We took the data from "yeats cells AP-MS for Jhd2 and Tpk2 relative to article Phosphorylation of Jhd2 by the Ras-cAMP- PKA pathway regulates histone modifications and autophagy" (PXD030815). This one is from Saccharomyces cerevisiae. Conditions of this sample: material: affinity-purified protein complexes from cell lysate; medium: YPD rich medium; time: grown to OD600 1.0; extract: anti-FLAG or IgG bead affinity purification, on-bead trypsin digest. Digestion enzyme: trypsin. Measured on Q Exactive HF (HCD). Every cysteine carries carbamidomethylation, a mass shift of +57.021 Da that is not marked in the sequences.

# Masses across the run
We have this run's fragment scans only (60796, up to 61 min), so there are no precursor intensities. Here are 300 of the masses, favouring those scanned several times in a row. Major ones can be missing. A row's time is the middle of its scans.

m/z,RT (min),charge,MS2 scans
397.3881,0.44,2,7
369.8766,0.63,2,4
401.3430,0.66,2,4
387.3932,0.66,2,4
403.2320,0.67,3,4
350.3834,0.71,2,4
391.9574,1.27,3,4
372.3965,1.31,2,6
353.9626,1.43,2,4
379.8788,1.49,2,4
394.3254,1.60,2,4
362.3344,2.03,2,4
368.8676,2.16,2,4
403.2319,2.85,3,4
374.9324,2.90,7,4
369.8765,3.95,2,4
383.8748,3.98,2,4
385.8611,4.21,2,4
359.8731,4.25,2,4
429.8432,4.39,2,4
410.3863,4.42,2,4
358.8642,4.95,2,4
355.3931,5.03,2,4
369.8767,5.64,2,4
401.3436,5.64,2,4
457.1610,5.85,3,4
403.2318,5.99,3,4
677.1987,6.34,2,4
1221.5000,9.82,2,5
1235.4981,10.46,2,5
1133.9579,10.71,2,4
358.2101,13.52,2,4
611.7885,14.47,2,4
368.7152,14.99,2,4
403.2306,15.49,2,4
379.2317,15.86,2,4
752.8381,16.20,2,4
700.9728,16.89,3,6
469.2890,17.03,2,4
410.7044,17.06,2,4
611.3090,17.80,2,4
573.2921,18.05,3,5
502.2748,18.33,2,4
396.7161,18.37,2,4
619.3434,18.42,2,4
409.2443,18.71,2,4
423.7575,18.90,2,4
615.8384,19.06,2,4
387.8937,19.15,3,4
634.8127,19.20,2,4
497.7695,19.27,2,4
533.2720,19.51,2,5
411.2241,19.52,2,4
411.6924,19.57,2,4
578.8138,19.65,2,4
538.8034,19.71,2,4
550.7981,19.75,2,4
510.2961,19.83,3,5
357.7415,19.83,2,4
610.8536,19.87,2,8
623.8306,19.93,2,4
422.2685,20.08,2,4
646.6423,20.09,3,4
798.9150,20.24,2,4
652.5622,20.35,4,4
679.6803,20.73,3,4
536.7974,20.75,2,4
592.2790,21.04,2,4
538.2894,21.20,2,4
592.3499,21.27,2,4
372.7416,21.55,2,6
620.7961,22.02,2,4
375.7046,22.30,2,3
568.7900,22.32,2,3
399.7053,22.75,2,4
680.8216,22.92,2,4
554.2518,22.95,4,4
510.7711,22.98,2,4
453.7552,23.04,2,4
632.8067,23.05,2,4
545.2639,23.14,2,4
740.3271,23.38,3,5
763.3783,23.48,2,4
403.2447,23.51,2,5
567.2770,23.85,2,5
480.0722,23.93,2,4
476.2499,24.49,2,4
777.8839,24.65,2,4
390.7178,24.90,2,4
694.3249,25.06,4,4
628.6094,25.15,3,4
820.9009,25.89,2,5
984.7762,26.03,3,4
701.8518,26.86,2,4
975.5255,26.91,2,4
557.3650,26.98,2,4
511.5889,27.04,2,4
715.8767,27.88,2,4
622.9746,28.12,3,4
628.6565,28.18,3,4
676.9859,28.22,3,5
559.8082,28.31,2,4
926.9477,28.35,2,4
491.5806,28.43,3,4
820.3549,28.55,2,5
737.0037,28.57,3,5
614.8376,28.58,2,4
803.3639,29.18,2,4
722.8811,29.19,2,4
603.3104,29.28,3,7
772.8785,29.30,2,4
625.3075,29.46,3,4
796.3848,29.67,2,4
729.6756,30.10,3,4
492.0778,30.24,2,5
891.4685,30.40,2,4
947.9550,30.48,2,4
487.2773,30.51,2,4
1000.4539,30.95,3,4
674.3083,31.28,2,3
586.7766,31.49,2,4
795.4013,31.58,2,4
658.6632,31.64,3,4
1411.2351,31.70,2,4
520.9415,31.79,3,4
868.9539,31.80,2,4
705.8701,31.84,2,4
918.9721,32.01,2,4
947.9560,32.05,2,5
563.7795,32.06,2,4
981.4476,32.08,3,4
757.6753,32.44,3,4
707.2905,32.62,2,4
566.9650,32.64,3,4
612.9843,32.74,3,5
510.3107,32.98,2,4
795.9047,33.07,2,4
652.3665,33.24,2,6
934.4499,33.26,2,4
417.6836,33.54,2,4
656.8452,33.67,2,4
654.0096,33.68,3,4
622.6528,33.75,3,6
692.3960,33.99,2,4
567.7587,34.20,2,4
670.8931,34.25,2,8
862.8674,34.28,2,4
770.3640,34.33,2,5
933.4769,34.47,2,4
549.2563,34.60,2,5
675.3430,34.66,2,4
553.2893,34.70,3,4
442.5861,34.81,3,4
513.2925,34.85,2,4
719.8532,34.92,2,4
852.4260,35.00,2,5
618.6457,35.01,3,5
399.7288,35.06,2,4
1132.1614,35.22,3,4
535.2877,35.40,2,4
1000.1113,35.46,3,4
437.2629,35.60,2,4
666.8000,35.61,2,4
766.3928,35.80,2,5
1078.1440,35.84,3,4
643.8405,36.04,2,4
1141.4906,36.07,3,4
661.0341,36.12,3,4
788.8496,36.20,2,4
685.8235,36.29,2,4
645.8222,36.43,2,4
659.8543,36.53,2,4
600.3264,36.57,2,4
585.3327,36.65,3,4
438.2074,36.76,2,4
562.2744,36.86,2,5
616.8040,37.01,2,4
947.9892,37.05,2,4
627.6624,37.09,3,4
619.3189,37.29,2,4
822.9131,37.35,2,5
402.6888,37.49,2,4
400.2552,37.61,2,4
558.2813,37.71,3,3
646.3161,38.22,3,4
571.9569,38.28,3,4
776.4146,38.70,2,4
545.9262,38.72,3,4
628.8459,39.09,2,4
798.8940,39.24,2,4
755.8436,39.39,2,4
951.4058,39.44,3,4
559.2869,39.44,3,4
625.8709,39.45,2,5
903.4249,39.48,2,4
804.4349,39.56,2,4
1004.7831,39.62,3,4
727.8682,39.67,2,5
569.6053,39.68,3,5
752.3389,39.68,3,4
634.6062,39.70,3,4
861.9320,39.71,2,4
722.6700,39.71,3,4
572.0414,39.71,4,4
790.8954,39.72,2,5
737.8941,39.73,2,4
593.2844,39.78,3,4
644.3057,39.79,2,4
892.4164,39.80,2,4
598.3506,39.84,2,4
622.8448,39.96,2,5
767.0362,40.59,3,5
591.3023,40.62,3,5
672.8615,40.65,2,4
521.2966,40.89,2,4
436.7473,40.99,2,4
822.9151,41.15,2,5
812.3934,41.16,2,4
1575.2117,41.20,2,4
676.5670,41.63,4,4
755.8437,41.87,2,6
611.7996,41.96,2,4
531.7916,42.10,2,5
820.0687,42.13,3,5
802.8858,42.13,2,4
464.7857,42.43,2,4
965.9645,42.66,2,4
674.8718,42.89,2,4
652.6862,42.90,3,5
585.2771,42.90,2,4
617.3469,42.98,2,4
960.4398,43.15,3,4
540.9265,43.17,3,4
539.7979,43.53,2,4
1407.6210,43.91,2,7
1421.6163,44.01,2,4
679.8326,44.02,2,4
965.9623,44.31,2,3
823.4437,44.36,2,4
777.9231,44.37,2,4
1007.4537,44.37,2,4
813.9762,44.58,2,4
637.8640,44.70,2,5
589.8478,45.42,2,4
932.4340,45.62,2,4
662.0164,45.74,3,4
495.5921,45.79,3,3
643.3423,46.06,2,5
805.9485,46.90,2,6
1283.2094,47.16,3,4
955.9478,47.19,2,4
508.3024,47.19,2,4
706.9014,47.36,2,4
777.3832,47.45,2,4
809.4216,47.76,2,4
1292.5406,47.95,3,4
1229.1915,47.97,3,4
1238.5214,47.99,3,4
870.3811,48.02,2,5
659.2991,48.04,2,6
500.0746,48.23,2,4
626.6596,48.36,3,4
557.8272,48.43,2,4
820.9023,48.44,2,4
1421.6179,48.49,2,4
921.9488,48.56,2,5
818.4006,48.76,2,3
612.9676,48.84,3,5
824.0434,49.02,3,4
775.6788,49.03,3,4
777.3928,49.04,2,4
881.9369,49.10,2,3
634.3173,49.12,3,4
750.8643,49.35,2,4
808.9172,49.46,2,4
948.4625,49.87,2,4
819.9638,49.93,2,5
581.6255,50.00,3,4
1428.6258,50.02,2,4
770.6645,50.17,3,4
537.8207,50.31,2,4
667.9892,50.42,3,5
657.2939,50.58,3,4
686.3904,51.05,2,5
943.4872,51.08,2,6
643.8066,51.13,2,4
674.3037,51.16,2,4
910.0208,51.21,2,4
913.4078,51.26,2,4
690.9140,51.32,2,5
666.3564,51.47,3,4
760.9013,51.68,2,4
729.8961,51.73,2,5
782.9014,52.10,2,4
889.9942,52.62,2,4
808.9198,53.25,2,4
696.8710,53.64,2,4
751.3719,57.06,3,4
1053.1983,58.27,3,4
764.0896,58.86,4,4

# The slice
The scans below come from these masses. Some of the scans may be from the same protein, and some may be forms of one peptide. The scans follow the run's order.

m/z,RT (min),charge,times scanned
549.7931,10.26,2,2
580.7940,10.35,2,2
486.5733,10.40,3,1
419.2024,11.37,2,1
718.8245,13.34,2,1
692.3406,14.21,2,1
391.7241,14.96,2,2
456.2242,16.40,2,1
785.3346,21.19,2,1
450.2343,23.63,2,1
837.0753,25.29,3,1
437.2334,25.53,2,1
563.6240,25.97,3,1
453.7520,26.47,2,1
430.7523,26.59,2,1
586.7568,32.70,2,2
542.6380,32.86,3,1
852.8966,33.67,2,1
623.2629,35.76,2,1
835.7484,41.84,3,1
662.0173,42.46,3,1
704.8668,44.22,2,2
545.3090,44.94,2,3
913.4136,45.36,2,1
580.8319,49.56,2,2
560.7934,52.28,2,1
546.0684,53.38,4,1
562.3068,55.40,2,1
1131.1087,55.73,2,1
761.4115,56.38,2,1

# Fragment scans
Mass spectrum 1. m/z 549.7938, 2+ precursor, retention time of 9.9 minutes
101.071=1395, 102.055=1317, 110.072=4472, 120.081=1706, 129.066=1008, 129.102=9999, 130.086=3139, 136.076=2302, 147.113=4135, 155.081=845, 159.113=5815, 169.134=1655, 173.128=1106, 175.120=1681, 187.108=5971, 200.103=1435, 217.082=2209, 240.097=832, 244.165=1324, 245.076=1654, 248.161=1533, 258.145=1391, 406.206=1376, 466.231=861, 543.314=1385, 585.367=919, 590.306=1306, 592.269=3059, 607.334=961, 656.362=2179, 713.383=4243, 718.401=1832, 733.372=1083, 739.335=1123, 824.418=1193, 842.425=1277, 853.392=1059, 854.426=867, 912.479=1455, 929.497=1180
Marked peaks:
mz,ion
147.113,y1
248.161,y2
656.362,y6
713.383,y7
912.479,y9
187.108,b2
258.145,b3
129.102,y1-H2O
130.086,y1-NH3
824.418,y8-NH3
159.113,a2
101.071,immonium Q
Candidates: {"SVAQGPPVDTK": 0.99}

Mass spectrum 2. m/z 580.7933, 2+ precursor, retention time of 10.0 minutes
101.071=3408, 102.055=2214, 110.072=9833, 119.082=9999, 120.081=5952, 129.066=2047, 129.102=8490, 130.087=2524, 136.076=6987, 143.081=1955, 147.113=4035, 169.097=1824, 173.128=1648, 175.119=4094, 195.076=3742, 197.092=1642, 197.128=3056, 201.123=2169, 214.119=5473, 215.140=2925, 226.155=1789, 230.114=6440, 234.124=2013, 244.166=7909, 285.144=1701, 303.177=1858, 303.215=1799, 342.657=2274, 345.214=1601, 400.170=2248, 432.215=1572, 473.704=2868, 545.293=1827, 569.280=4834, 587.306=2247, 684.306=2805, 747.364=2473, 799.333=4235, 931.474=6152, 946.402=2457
Marked peaks:
mz,ion
147.113,y1
244.166,y2
345.214,y3
545.293,y5
931.474,y9
230.114,b2
129.102,y1-H2O
130.087,y1-NH3
226.155,y2-H2O
101.071,immonium Q
102.055,immonium E
Candidates: {"TQGTDIEATPK": 0.99}

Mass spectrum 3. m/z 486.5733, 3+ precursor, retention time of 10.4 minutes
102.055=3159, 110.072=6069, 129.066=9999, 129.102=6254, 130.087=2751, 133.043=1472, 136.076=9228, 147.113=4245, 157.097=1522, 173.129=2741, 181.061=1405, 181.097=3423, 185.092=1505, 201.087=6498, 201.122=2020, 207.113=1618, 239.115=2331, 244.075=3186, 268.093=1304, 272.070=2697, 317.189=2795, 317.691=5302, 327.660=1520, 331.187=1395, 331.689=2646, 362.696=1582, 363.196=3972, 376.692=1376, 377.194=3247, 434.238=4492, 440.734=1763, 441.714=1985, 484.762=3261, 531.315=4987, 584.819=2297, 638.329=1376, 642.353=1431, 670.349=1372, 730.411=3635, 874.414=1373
Marked peaks:
mz,ion
147.113,y1
531.315,y5
730.411,y7
434.238,y8++
484.762,y9++
584.819,y11++
129.102,y1-H2O
130.087,y1-NH3
642.353,y6-NH3
272.070,b2-H2O
102.055,a1
110.072,immonium H
133.043,immonium C(cam)
Candidates: {"ECSLTHAQPSSLK": 0.99}

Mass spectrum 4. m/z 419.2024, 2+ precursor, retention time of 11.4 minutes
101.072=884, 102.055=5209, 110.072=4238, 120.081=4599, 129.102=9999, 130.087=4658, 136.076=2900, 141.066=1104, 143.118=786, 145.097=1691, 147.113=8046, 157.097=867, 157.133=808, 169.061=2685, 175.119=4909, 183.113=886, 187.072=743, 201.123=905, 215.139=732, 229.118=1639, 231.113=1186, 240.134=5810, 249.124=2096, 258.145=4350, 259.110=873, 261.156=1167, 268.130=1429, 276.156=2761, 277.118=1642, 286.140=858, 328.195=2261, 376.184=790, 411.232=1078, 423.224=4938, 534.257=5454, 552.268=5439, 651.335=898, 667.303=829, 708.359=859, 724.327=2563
Marked peaks:
mz,ion
147.113,y1
276.156,y2
423.224,y3
552.268,y4
651.335,y5
708.359,y6
187.072,b2
286.140,b3
129.102,y1-H2O
130.087,y1-NH3
534.257,y4-H2O
169.061,b2-H2O
268.130,b3-H2O
102.055,a1
258.145,a3
157.097,int(GV)
201.123,int(VE-CO)
229.118,int(VE)
249.124,int(EF-CO)
259.110,int(EF-H2O)
277.118,int(EF)
120.081,immonium F
Candidates: {"EGVEFEK": 0.99}

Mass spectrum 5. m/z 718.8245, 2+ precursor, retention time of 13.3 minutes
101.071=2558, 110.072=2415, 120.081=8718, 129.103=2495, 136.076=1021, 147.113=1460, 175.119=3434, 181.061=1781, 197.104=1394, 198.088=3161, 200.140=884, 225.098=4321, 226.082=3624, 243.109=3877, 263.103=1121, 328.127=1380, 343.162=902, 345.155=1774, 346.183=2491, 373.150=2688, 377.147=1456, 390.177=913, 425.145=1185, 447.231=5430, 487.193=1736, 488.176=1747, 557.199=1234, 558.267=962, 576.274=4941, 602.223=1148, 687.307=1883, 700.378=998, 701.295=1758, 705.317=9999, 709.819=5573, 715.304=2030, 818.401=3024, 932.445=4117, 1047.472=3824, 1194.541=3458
Marked peaks:
mz,ion
175.119,y1
346.183,y3
447.231,y4
576.274,y5
705.317,y6
818.401,y7
932.445,y8
1047.472,y9
1194.541,y10
243.109,b2
390.177,b3
558.267,y5-H2O
687.307,y6-H2O
225.098,b2-H2O
226.082,b2-NH3
373.150,b3-NH3
487.193,b4-H2O
488.176,b4-NH3
602.223,b5-NH3
715.304,b6-NH3
101.071,a1
709.819,precursor-H2O++
263.103,int(FD)
343.162,int(DNI)
377.147,int(NFD)
120.081,immonium F
Candidates: {"QNFDNIEETGNR": 0.99}

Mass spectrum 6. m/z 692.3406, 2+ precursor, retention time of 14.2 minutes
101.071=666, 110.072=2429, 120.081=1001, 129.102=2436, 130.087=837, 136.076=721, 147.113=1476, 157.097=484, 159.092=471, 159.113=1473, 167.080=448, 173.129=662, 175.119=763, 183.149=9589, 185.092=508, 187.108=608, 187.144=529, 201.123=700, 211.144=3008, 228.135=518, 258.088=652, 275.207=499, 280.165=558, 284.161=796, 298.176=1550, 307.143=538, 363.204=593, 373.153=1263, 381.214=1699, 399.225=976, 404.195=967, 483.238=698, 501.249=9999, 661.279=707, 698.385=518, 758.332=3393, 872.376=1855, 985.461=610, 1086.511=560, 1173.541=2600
Marked peaks:
mz,ion
147.113,y1
307.143,y2
404.195,y3
501.249,y4
661.279,y5
758.332,y6
872.376,y7
985.461,y8
1086.511,y9
1173.541,y10
211.144,b2
298.176,b3
399.225,b4
129.102,y1-H2O
130.087,y1-NH3
483.238,y4-H2O
280.165,b3-H2O
381.214,b4-H2O
183.149,a2
173.129,int(IS-CO)
201.123,int(IS)
228.135,int(IN)
Candidates: {"PISTINPCPPCK": 0.99}

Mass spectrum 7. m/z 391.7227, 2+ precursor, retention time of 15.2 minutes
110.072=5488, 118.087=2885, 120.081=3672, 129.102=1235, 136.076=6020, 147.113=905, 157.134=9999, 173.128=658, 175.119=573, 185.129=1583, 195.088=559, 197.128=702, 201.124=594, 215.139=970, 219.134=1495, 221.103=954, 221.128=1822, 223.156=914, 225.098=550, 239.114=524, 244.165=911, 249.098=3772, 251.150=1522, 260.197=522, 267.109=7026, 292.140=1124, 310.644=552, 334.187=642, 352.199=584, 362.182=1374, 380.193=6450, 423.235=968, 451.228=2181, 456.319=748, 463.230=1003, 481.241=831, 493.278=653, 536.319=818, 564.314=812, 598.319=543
Marked peaks:
mz,ion
118.087,y1
219.134,y2
598.319,y5
185.129,b2
451.228,b4
564.314,b5
201.124,y2-H2O
157.134,a2
423.235,a4
536.319,a5
334.187,int(HIT-H2O)
352.199,int(HIT)
362.182,int(LEH-H2O)
380.193,int(LEH)
481.241,int(EHIT)
493.278,int(LEHI)
110.072,immonium H
Candidates: {"ALEHITV": 0.95}

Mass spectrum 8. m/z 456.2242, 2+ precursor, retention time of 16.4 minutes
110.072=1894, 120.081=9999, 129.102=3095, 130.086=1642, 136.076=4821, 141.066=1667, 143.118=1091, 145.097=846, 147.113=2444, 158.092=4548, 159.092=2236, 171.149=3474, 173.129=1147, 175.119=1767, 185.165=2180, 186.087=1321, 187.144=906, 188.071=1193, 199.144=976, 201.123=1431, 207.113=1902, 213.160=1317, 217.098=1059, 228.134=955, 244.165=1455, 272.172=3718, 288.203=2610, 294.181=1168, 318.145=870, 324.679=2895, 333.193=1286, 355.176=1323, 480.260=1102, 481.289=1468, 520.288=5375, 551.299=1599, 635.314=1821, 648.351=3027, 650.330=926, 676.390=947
Marked peaks:
mz,ion
147.113,y1
333.193,y2
650.330,y5
129.102,y1-H2O
130.086,y1-NH3
318.145,int(GPY)
120.081,immonium F
136.076,immonium Y
159.092,immonium W
Candidates: {"FNGPYWK": 0.45}

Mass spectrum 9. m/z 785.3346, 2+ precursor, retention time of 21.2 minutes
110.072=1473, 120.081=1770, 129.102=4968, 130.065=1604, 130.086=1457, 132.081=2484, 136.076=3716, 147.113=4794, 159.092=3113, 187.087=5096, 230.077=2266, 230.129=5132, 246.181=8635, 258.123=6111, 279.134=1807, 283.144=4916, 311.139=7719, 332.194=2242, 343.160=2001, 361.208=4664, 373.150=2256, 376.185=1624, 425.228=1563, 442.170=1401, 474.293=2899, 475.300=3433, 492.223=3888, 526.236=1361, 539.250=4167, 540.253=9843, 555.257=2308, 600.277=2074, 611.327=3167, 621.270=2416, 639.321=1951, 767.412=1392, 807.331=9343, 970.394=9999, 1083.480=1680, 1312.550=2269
Marked peaks:
mz,ion
147.113,y1
332.194,y3
492.223,y4
621.270,y5
807.331,y7
970.394,y8
1083.480,y9
1312.550,y11
258.123,b2
373.150,b3
600.277,b5
129.102,y1-H2O
130.086,y1-NH3
230.129,a2
230.077,int(DN)
343.160,int(DNL)
136.076,immonium Y
159.092,immonium W
Candidates: {"AWDNLYGEECGQK": 0.99}

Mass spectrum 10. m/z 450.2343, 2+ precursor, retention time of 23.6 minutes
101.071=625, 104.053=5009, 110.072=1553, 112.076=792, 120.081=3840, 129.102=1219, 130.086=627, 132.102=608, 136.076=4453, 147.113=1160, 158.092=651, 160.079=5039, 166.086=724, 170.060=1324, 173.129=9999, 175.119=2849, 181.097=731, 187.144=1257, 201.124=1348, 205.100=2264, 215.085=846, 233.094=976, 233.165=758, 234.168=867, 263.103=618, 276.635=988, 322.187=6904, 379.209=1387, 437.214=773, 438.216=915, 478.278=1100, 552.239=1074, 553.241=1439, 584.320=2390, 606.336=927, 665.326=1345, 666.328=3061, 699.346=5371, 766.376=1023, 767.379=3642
Marked peaks:
mz,ion
175.119,y1
584.320,y4
699.346,y5
201.124,b2
158.092,y1-NH3
173.129,a2
120.081,immonium F
136.076,immonium Y
Candidates: {"SIDFYVR": 0.85}

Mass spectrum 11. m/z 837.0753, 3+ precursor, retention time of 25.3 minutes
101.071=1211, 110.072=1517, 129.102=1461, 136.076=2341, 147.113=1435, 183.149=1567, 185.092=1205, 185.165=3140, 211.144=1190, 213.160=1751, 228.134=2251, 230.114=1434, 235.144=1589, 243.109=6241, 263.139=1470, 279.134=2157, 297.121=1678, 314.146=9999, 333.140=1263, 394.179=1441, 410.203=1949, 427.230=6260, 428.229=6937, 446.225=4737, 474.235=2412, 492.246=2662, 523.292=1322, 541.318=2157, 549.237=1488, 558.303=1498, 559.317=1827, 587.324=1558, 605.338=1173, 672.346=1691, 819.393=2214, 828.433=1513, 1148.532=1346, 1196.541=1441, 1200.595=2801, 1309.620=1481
Marked peaks:
mz,ion
558.303,y5
672.346,y6
828.433,y8
1200.595,y12
230.114,b2
549.237,b9++
1196.541,b10
1309.620,b11
101.071,immonium Q
110.072,immonium H
Candidates: {"TQEQMNHLDVLPSSTGVNPNATR": 0.90}

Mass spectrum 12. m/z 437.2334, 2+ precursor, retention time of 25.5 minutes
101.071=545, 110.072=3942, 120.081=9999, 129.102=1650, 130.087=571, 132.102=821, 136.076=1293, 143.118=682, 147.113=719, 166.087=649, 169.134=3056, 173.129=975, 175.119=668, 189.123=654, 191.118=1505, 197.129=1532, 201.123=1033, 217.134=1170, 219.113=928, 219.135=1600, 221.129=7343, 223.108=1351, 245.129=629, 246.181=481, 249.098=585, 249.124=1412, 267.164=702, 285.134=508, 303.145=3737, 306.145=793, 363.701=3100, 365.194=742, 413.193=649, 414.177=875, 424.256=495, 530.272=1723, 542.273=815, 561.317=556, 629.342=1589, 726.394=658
Marked peaks:
mz,ion
166.087,y1
303.145,y2
530.272,y4
629.342,y5
726.394,y6
363.701,y6++
245.129,b2
285.134,y2-H2O
413.193,y3-H2O
414.177,y3-NH3
217.134,a2
169.134,int(PV-CO)
197.129,int(PV)
365.194,int(VQH)
424.256,int(PVVQ)
561.317,int(PVVQH)
101.071,immonium Q
110.072,immonium H
120.081,immonium F
Candidates: {"FPVVQHF": 0.99}

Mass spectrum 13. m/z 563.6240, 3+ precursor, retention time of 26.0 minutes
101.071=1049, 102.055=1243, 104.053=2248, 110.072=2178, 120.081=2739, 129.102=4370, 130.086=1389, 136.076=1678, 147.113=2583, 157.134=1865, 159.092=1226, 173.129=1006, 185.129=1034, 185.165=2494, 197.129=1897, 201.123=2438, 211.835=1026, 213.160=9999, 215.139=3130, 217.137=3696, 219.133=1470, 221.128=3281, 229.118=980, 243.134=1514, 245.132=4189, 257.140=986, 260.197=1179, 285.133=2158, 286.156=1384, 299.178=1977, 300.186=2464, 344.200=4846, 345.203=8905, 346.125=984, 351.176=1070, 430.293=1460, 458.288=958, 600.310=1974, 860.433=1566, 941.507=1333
Marked peaks:
mz,ion
147.113,y1
260.197,y2
860.433,y7
243.134,b2
129.102,y1-H2O
130.086,y1-NH3
600.310,y10-NH3++
102.055,a1
215.139,a2
Candidates: {"ELTEDLKLNDEEIK": 0.90}

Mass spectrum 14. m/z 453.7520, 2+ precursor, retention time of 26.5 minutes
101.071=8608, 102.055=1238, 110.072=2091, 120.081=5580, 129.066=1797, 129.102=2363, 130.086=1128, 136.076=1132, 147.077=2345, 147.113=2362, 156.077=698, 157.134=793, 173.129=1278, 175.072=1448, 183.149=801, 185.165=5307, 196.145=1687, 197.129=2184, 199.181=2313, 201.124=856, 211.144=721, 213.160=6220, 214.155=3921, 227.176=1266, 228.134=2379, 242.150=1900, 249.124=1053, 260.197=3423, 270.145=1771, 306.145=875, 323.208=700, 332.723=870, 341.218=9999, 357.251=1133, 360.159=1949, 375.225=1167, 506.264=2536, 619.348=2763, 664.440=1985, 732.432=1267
Marked peaks:
mz,ion
147.113,y1
260.197,y2
375.225,y3
506.264,y4
619.348,y5
732.432,y6
175.072,b2
129.102,y1-H2O
130.086,y1-NH3
270.145,b3-H2O
147.077,a2
360.159,int(IMD)
Candidates: {"SSLIMDLK": 0.99}

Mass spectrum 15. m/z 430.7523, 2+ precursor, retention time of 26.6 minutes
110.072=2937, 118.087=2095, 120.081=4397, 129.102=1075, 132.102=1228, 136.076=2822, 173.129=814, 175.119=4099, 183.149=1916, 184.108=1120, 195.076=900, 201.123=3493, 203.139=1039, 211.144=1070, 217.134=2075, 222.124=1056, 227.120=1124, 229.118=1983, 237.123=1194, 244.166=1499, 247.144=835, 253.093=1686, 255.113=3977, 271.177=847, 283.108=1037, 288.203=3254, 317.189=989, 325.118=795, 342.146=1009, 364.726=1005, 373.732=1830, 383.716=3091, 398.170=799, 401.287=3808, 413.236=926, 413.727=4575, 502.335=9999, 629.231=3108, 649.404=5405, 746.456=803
Marked peaks:
mz,ion
175.119,y1
288.203,y2
401.287,y3
502.335,y4
649.404,y5
746.456,y6
373.732,y6++
271.177,y2-NH3
364.726,y6-H2O++
195.076,b2-NH3
342.146,b3-NH3
184.108,a2
120.081,immonium F
Candidates: {"NPFTLIR": 0.99}

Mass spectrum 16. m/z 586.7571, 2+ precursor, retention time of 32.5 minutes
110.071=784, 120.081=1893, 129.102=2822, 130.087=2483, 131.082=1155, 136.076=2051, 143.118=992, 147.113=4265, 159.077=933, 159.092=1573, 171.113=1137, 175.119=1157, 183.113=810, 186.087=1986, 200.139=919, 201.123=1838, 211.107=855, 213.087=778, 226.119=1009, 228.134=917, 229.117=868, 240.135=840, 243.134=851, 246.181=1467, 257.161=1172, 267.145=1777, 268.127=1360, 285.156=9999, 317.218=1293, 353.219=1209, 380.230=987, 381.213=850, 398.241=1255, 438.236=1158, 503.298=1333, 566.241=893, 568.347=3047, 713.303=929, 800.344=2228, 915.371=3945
Marked peaks:
mz,ion
175.119,y1
566.241,y4
800.344,y6
915.371,y7
240.135,b3-H2O
120.081,immonium F
Candidates: {"SGIDSFEMMR": 0.99}

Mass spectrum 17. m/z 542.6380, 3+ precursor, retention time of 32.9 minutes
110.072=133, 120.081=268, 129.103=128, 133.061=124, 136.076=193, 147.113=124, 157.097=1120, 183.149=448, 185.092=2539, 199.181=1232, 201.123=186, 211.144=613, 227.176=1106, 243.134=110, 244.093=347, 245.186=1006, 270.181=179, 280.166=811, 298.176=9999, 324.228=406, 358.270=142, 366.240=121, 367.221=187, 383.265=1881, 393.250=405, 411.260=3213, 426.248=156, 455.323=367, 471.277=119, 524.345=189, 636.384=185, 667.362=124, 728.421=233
Marked peaks:
mz,ion
426.248,y4
636.384,y6
367.221,y7++
110.072,immonium H
Candidates: {"LAHLIDETPPLPGPR": 0.55}

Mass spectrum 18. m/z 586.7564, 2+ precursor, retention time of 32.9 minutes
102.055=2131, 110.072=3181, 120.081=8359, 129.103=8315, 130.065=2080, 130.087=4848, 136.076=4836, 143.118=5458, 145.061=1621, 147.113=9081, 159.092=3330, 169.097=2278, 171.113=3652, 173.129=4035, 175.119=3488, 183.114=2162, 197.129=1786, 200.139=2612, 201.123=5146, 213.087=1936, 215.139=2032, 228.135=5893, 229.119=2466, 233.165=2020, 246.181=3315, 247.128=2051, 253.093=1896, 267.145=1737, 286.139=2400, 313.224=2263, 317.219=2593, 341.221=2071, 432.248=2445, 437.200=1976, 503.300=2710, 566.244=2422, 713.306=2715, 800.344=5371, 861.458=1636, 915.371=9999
Same precursor as scan 16 and at about the same time. Recurring here: that scan's y1, y4, y6 and y7.
Marked peaks:
mz,ion
175.119,y1
437.200,y3
566.244,y4
713.306,y5
800.344,y6
915.371,y7
145.061,b2
286.139,int(GID)
102.055,immonium E
120.081,immonium F
Candidates: {"SGIDSFEMMR": 0.99}

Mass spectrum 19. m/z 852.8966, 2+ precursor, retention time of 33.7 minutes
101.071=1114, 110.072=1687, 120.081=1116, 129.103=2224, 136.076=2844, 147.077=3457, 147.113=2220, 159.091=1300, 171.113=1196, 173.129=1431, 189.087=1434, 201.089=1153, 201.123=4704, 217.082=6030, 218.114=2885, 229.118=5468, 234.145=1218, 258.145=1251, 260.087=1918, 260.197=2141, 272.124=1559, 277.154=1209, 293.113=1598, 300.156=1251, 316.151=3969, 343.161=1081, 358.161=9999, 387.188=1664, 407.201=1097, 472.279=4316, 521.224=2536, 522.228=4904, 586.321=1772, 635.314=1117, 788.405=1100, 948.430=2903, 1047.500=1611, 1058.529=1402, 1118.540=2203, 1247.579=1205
Marked peaks:
mz,ion
147.113,y1
260.197,y2
472.279,y4
586.321,y5
788.405,y7
948.430,y8
1047.500,y9
1118.540,y10
1247.579,y11
217.082,b2
316.151,b3
387.188,b4
129.103,y1-H2O
189.087,a2
272.124,int(AAE)
300.156,int(EVA)
343.161,int(AAEA)
Candidates: {"SEVAAEAVCAMNPDLK": 0.99}

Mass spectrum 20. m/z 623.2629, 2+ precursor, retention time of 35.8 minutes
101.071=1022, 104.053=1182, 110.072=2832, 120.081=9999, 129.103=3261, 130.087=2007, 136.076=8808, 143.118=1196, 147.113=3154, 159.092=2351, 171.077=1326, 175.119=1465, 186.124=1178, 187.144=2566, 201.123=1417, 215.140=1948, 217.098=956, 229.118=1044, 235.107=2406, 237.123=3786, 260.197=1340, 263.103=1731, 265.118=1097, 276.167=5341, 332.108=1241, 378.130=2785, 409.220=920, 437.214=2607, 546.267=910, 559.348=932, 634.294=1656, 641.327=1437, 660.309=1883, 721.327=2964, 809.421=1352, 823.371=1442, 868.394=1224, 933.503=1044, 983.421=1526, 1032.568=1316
Marked peaks:
mz,ion
175.119,y1
276.167,y2
634.294,y5
721.327,y6
868.394,y7
983.421,y8
263.103,b2
378.130,b3
235.107,a2
120.081,immonium F
159.092,immonium W
Candidates: {"FDDFSWGDTR": 0.99}

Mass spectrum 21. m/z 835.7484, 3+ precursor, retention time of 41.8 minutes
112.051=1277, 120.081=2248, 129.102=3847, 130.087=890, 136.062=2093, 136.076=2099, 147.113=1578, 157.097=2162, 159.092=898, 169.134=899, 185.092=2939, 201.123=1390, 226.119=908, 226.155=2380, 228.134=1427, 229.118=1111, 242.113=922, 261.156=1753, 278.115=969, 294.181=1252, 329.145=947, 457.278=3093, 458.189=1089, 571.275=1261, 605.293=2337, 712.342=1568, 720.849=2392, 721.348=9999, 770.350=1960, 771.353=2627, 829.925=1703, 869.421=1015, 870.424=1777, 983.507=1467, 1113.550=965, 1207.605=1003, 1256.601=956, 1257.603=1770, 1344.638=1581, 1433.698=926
Marked peaks:
mz,ion
147.113,y1
261.156,y2
457.278,y4
1207.605,y10
1433.698,y12
829.925,y14++
157.097,b2
130.087,y1-NH3
129.102,a2
120.081,immonium F
136.076,immonium Y
Candidates: {"VGINYNADPKPEPVDEFYPVNK": 0.90}

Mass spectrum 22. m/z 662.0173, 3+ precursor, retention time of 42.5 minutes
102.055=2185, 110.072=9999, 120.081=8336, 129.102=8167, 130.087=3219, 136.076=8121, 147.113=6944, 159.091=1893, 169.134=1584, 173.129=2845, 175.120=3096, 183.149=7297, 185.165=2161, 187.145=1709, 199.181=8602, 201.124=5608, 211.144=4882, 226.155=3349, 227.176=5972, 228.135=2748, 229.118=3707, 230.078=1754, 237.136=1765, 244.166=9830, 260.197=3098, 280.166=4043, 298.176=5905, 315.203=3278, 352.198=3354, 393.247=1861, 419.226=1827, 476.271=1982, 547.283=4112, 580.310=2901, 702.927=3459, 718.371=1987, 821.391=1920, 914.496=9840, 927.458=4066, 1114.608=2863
Marked peaks:
mz,ion
147.113,y1
260.197,y2
476.271,y4
227.176,b2
129.102,y1-H2O
130.087,y1-NH3
821.391,y14-NH3++
927.458,y16-NH3++
199.181,a2
102.055,immonium E
110.072,immonium H
136.076,immonium Y
Candidates: {"LLVQNSPDHYLLDSEIK": 0.90}

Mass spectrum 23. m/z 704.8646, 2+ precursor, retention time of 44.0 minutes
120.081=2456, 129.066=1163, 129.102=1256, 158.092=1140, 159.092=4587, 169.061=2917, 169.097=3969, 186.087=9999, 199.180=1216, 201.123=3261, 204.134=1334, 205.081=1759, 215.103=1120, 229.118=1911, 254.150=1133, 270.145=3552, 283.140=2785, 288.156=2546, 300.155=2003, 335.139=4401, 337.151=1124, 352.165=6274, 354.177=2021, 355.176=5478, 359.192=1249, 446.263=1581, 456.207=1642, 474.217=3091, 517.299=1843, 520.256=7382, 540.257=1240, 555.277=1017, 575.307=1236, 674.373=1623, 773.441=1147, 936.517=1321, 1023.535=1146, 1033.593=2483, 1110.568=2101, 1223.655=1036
Marked peaks:
mz,ion
204.134,y2
446.263,y4
575.307,y5
674.373,y6
773.441,y7
1023.535,y9
1110.568,y10
1223.655,y11
186.087,b2
129.102,y1-H2O
169.061,b2-NH3
456.207,b5-NH3
158.092,a2
270.145,int(LSS-H2O)
288.156,int(LSS)
300.155,int(LEG)
Candidates: {"GQLSSYVVELEGK": 0.90}

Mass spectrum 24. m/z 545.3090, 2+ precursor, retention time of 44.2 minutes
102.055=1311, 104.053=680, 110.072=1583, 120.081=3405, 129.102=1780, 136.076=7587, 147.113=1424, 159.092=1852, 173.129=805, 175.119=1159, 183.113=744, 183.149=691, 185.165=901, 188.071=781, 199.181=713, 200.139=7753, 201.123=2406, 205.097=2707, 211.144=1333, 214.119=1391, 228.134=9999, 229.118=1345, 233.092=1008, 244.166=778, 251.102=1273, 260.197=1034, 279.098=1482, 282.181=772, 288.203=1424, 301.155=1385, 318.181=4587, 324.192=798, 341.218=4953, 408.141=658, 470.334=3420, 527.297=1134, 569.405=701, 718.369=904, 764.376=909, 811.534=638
Marked peaks:
mz,ion
147.113,y1
260.197,y2
470.334,y4
569.405,y5
811.534,y7
279.098,b2
408.141,b3
129.102,y1-H2O
251.102,a2
102.055,immonium E
136.076,immonium Y
Candidates: {"YDELVPLIK": 0.85}

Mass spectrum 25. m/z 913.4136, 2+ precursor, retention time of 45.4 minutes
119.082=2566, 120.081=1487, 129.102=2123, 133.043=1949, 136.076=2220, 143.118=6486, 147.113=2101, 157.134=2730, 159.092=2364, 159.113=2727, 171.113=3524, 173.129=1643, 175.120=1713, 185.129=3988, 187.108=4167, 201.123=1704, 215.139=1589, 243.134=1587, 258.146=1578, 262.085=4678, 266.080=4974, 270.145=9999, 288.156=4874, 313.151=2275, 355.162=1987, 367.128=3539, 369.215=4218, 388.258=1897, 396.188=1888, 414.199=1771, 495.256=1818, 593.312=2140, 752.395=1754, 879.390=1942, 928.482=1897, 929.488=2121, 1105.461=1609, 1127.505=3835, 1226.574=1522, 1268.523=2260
Marked peaks:
mz,ion
147.113,y1
388.258,y3
752.395,y6
1127.505,y9
1226.574,y10
171.113,b2
129.102,y1-H2O
258.146,y2-NH3
143.118,a2
136.076,immonium Y
Candidates: {"GIEDANVDEMSNYLQK": 0.90}

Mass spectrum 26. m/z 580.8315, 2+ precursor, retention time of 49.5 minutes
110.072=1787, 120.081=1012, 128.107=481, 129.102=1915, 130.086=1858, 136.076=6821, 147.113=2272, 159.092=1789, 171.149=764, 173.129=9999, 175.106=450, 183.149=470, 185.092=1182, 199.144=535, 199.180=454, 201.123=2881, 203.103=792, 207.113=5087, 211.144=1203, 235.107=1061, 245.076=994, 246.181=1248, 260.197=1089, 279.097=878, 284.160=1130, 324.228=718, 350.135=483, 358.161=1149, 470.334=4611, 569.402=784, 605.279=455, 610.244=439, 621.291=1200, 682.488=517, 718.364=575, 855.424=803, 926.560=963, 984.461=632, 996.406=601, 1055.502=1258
Compared with scan 24, this peptide measures about 71.05 Da heavier. The peaks in common include that scan's y1, y2, y4 and y5. Shifted by that mass: scan 24's b2 to 350.135 (b3 here).
Marked peaks:
mz,ion
147.113,y1
260.197,y2
470.334,y4
569.402,y5
682.488,y6
926.560,y8
235.107,b2
350.135,b3
129.102,y1-H2O
130.086,y1-NH3
207.113,a2
183.149,int(PL-CO)
211.144,int(PL)
245.076,int(DE)
279.097,int(YD)
324.228,int(PLI)
358.161,int(DEL)
136.076,immonium Y
Candidates: {"AYDELVPLIK": 0.99}

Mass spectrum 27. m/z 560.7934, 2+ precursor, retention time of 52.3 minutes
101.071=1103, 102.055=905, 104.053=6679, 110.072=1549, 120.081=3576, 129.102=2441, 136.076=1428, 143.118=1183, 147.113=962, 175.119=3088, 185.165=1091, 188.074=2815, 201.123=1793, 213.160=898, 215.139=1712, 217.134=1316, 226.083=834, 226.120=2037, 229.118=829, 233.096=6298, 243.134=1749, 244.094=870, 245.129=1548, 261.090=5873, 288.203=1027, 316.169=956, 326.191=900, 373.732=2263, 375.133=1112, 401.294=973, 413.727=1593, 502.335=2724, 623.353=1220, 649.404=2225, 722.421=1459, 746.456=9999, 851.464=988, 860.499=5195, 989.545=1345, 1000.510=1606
Compared with scan 15, the neutral mass is about 260.08 Da heavier. Recurring here: scan 15's y1, y2, y4, y5, y6 and y6++.
Marked peaks:
mz,ion
175.119,y1
288.203,y2
502.335,y4
649.404,y5
746.456,y6
373.732,y6++
860.499,y7
989.545,y8
261.090,b2
375.133,b3
233.096,a2
215.139,int(TL)
217.134,int(PF-CO)
226.083,int(EN-H2O)
244.094,int(EN)
245.129,int(PF)
102.055,immonium E
104.053,immonium M
120.081,immonium F
Candidates: {"MENPFTLIR": 0.99}

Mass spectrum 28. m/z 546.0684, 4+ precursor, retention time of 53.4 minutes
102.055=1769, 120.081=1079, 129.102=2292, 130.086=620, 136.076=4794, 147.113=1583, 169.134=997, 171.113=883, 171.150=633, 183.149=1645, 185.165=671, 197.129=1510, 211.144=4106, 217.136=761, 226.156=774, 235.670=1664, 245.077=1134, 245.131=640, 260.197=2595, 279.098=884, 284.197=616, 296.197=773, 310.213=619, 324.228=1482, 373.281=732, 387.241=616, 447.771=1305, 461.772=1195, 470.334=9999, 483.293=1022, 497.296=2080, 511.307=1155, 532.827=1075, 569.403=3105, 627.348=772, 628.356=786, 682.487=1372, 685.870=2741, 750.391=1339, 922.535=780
Against scan 26, this peptide measures about 1020.60 Da heavier. Recurring here: scan 26's y1, y2, y4, y5 and y6.
Marked peaks:
mz,ion
147.113,y1
260.197,y2
373.281,y3
470.334,y4
235.670,y4++
569.403,y5
682.487,y6
226.156,b2
627.348,b6
922.535,b9
461.772,b9++
511.307,b10++
628.356,b12++
685.870,b13++
750.391,b14++
129.102,y1-H2O
130.086,y1-NH3
169.134,int(PV-CO)
171.113,int(VA)
183.149,int(PL-CO)
197.129,int(PV)
211.144,int(PL)
245.077,int(DE)
279.098,int(YD)
296.197,int(PVV)
310.213,int(LVP)
324.228,int(PLI)
102.055,immonium E
136.076,immonium Y
Candidates: {"KPTDGKPVVVAYDELVPLIK": 0.99}

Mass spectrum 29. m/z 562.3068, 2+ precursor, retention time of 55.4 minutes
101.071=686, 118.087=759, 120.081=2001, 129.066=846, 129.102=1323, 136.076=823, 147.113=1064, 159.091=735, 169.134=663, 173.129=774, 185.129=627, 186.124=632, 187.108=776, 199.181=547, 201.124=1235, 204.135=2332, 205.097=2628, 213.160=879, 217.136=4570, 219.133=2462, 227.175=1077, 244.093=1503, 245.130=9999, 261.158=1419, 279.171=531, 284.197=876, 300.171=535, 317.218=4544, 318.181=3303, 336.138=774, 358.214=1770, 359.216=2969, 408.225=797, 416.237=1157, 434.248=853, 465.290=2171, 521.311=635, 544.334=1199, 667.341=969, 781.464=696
Marked peaks:
mz,ion
147.113,y1
261.158,y2
408.225,y3
521.311,y4
781.464,y6
129.066,b2
244.093,b3
129.102,y1-H2O
101.071,a2
120.081,immonium F
Candidates: {"GADVFLLFNK": 0.90}

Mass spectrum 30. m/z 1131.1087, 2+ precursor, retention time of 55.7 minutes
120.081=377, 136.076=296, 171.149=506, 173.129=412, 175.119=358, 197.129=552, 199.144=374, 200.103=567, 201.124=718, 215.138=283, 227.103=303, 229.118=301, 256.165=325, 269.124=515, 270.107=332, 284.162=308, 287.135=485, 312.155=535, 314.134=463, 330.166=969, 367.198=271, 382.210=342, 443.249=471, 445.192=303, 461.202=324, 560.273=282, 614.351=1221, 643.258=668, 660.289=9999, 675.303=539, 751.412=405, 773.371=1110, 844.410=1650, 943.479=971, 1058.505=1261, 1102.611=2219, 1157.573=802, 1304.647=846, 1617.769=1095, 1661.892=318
Marked peaks:
mz,ion
614.351,y6
751.412,y7
1661.892,y15
200.103,b2
287.135,b3
330.166,y3-NH3
269.124,b3-H2O
270.107,b3-NH3
382.210,b4-H2O
Candidates: {"AQSITVLEDVNNILHPAVAEK": 0.90}

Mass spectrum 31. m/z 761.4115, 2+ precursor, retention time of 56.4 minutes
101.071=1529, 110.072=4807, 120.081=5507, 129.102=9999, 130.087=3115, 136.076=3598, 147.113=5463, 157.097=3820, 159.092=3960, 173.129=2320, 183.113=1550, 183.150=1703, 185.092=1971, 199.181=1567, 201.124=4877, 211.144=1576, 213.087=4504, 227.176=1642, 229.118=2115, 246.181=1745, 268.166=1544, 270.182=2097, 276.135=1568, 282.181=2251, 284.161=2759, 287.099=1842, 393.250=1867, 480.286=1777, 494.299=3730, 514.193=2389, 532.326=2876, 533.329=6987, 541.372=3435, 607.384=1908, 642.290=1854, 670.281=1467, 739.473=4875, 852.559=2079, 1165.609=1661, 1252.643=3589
Marked peaks:
mz,ion
147.113,y1
246.181,y2
393.250,y3
494.299,y4
607.384,y5
1165.609,y10
1252.643,y11
157.097,b2
270.182,b3
130.087,y1-NH3
129.102,a2
120.081,immonium F
Candidates: {"GVISDTDNLLTFVK": 0.99}

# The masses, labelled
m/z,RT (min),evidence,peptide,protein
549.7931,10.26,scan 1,SVAQGPPVDTK,TRM1
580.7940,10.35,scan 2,TQGTDIEATPK,EMP70
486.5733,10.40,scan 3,ECSLTHAQPSSLK,TRM1
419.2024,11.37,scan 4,EGVEFEK,CLU1
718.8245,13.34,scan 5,QNFDNIEETGNR,CLU1
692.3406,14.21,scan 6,PISTINPCPPCK,-
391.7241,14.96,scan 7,ALEHITV,CLU1
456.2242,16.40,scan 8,FNGPYWK (only a guess),"EMP70, if the peptide is right"
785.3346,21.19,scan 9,AWDNLYGEECGQK,TRM1
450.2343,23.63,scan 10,SIDFYVR,TRM1
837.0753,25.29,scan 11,TQEQMNHLDVLPSSTGVNPNATR,CHS3
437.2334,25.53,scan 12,FPVVQHF,RRD1
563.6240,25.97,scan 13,ELTEDLKLNDEEIK,CLU1
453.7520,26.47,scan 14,SSLIMDLK,CLU1
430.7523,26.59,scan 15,NPFTLIR,CLU1
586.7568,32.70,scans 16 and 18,SGIDSFEMMR,CLU1
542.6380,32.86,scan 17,LAHLIDETPPLPGPR (uncertain),"RRD1, if the peptide is right"
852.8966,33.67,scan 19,SEVAAEAVCAMNPDLK,UBA1
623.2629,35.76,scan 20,FDDFSWGDTR,CHS3
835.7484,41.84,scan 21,VGINYNADPKPEPVDEFYPVNK,CLU1
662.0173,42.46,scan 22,LLVQNSPDHYLLDSEIK,HDA2
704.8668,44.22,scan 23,GQLSSYVVELEGK,CLU1
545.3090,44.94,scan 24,YDELVPLIK,CLU1
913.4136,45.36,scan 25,GIEDANVDEMSNYLQK,CLU1
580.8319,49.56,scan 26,AYDELVPLIK,CLU1
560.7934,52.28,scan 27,MENPFTLIR,CLU1
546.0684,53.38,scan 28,KPTDGKPVVVAYDELVPLIK,CLU1
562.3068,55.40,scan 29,GADVFLLFNK,RRD1
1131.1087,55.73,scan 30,AQSITVLEDVNNILHPAVAEK,CLU1
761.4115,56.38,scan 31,GVISDTDNLLTFVK,CDC39

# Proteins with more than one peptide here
- Scans 1, 3, 9 and 10: 4 peptides of tRNA (guanine(26)-N(2))-dimethyltransferase, mitochondrial (TRM1, P15565). These scans cover residues 79-91, 299-305, 359-369 and 465-477 of its 570 residues.
- Scans 4, 5, 7, 13, 14, 15, 16, 18, 21, 23, 24, 25, 26, 27, 28 and 30: 15 peptides of Clustered mitochondria protein 1 (CLU1, Q03690). These scans cover residues 598-609, 633-639, 657-672, 777-810, 849-870, 906-914, 1002-1022, 1054-1063, 1130-1142, 1167-1173 and 1200-1207 of its 1277 residues.
- Scans 11 and 20: 2 peptides of Chitin synthase 3 (CHS3, P29465). These scans cover residues 63-85 and 1109-1118 of its 1165 residues.
- Scans 12 and 29: 2 peptides of Serine/threonine-protein phosphatase 2A activator 1 (RRD1, P40454). These scans cover residues 170-179 and 299-305 of its 393 residues. Scan 17 may belong here too.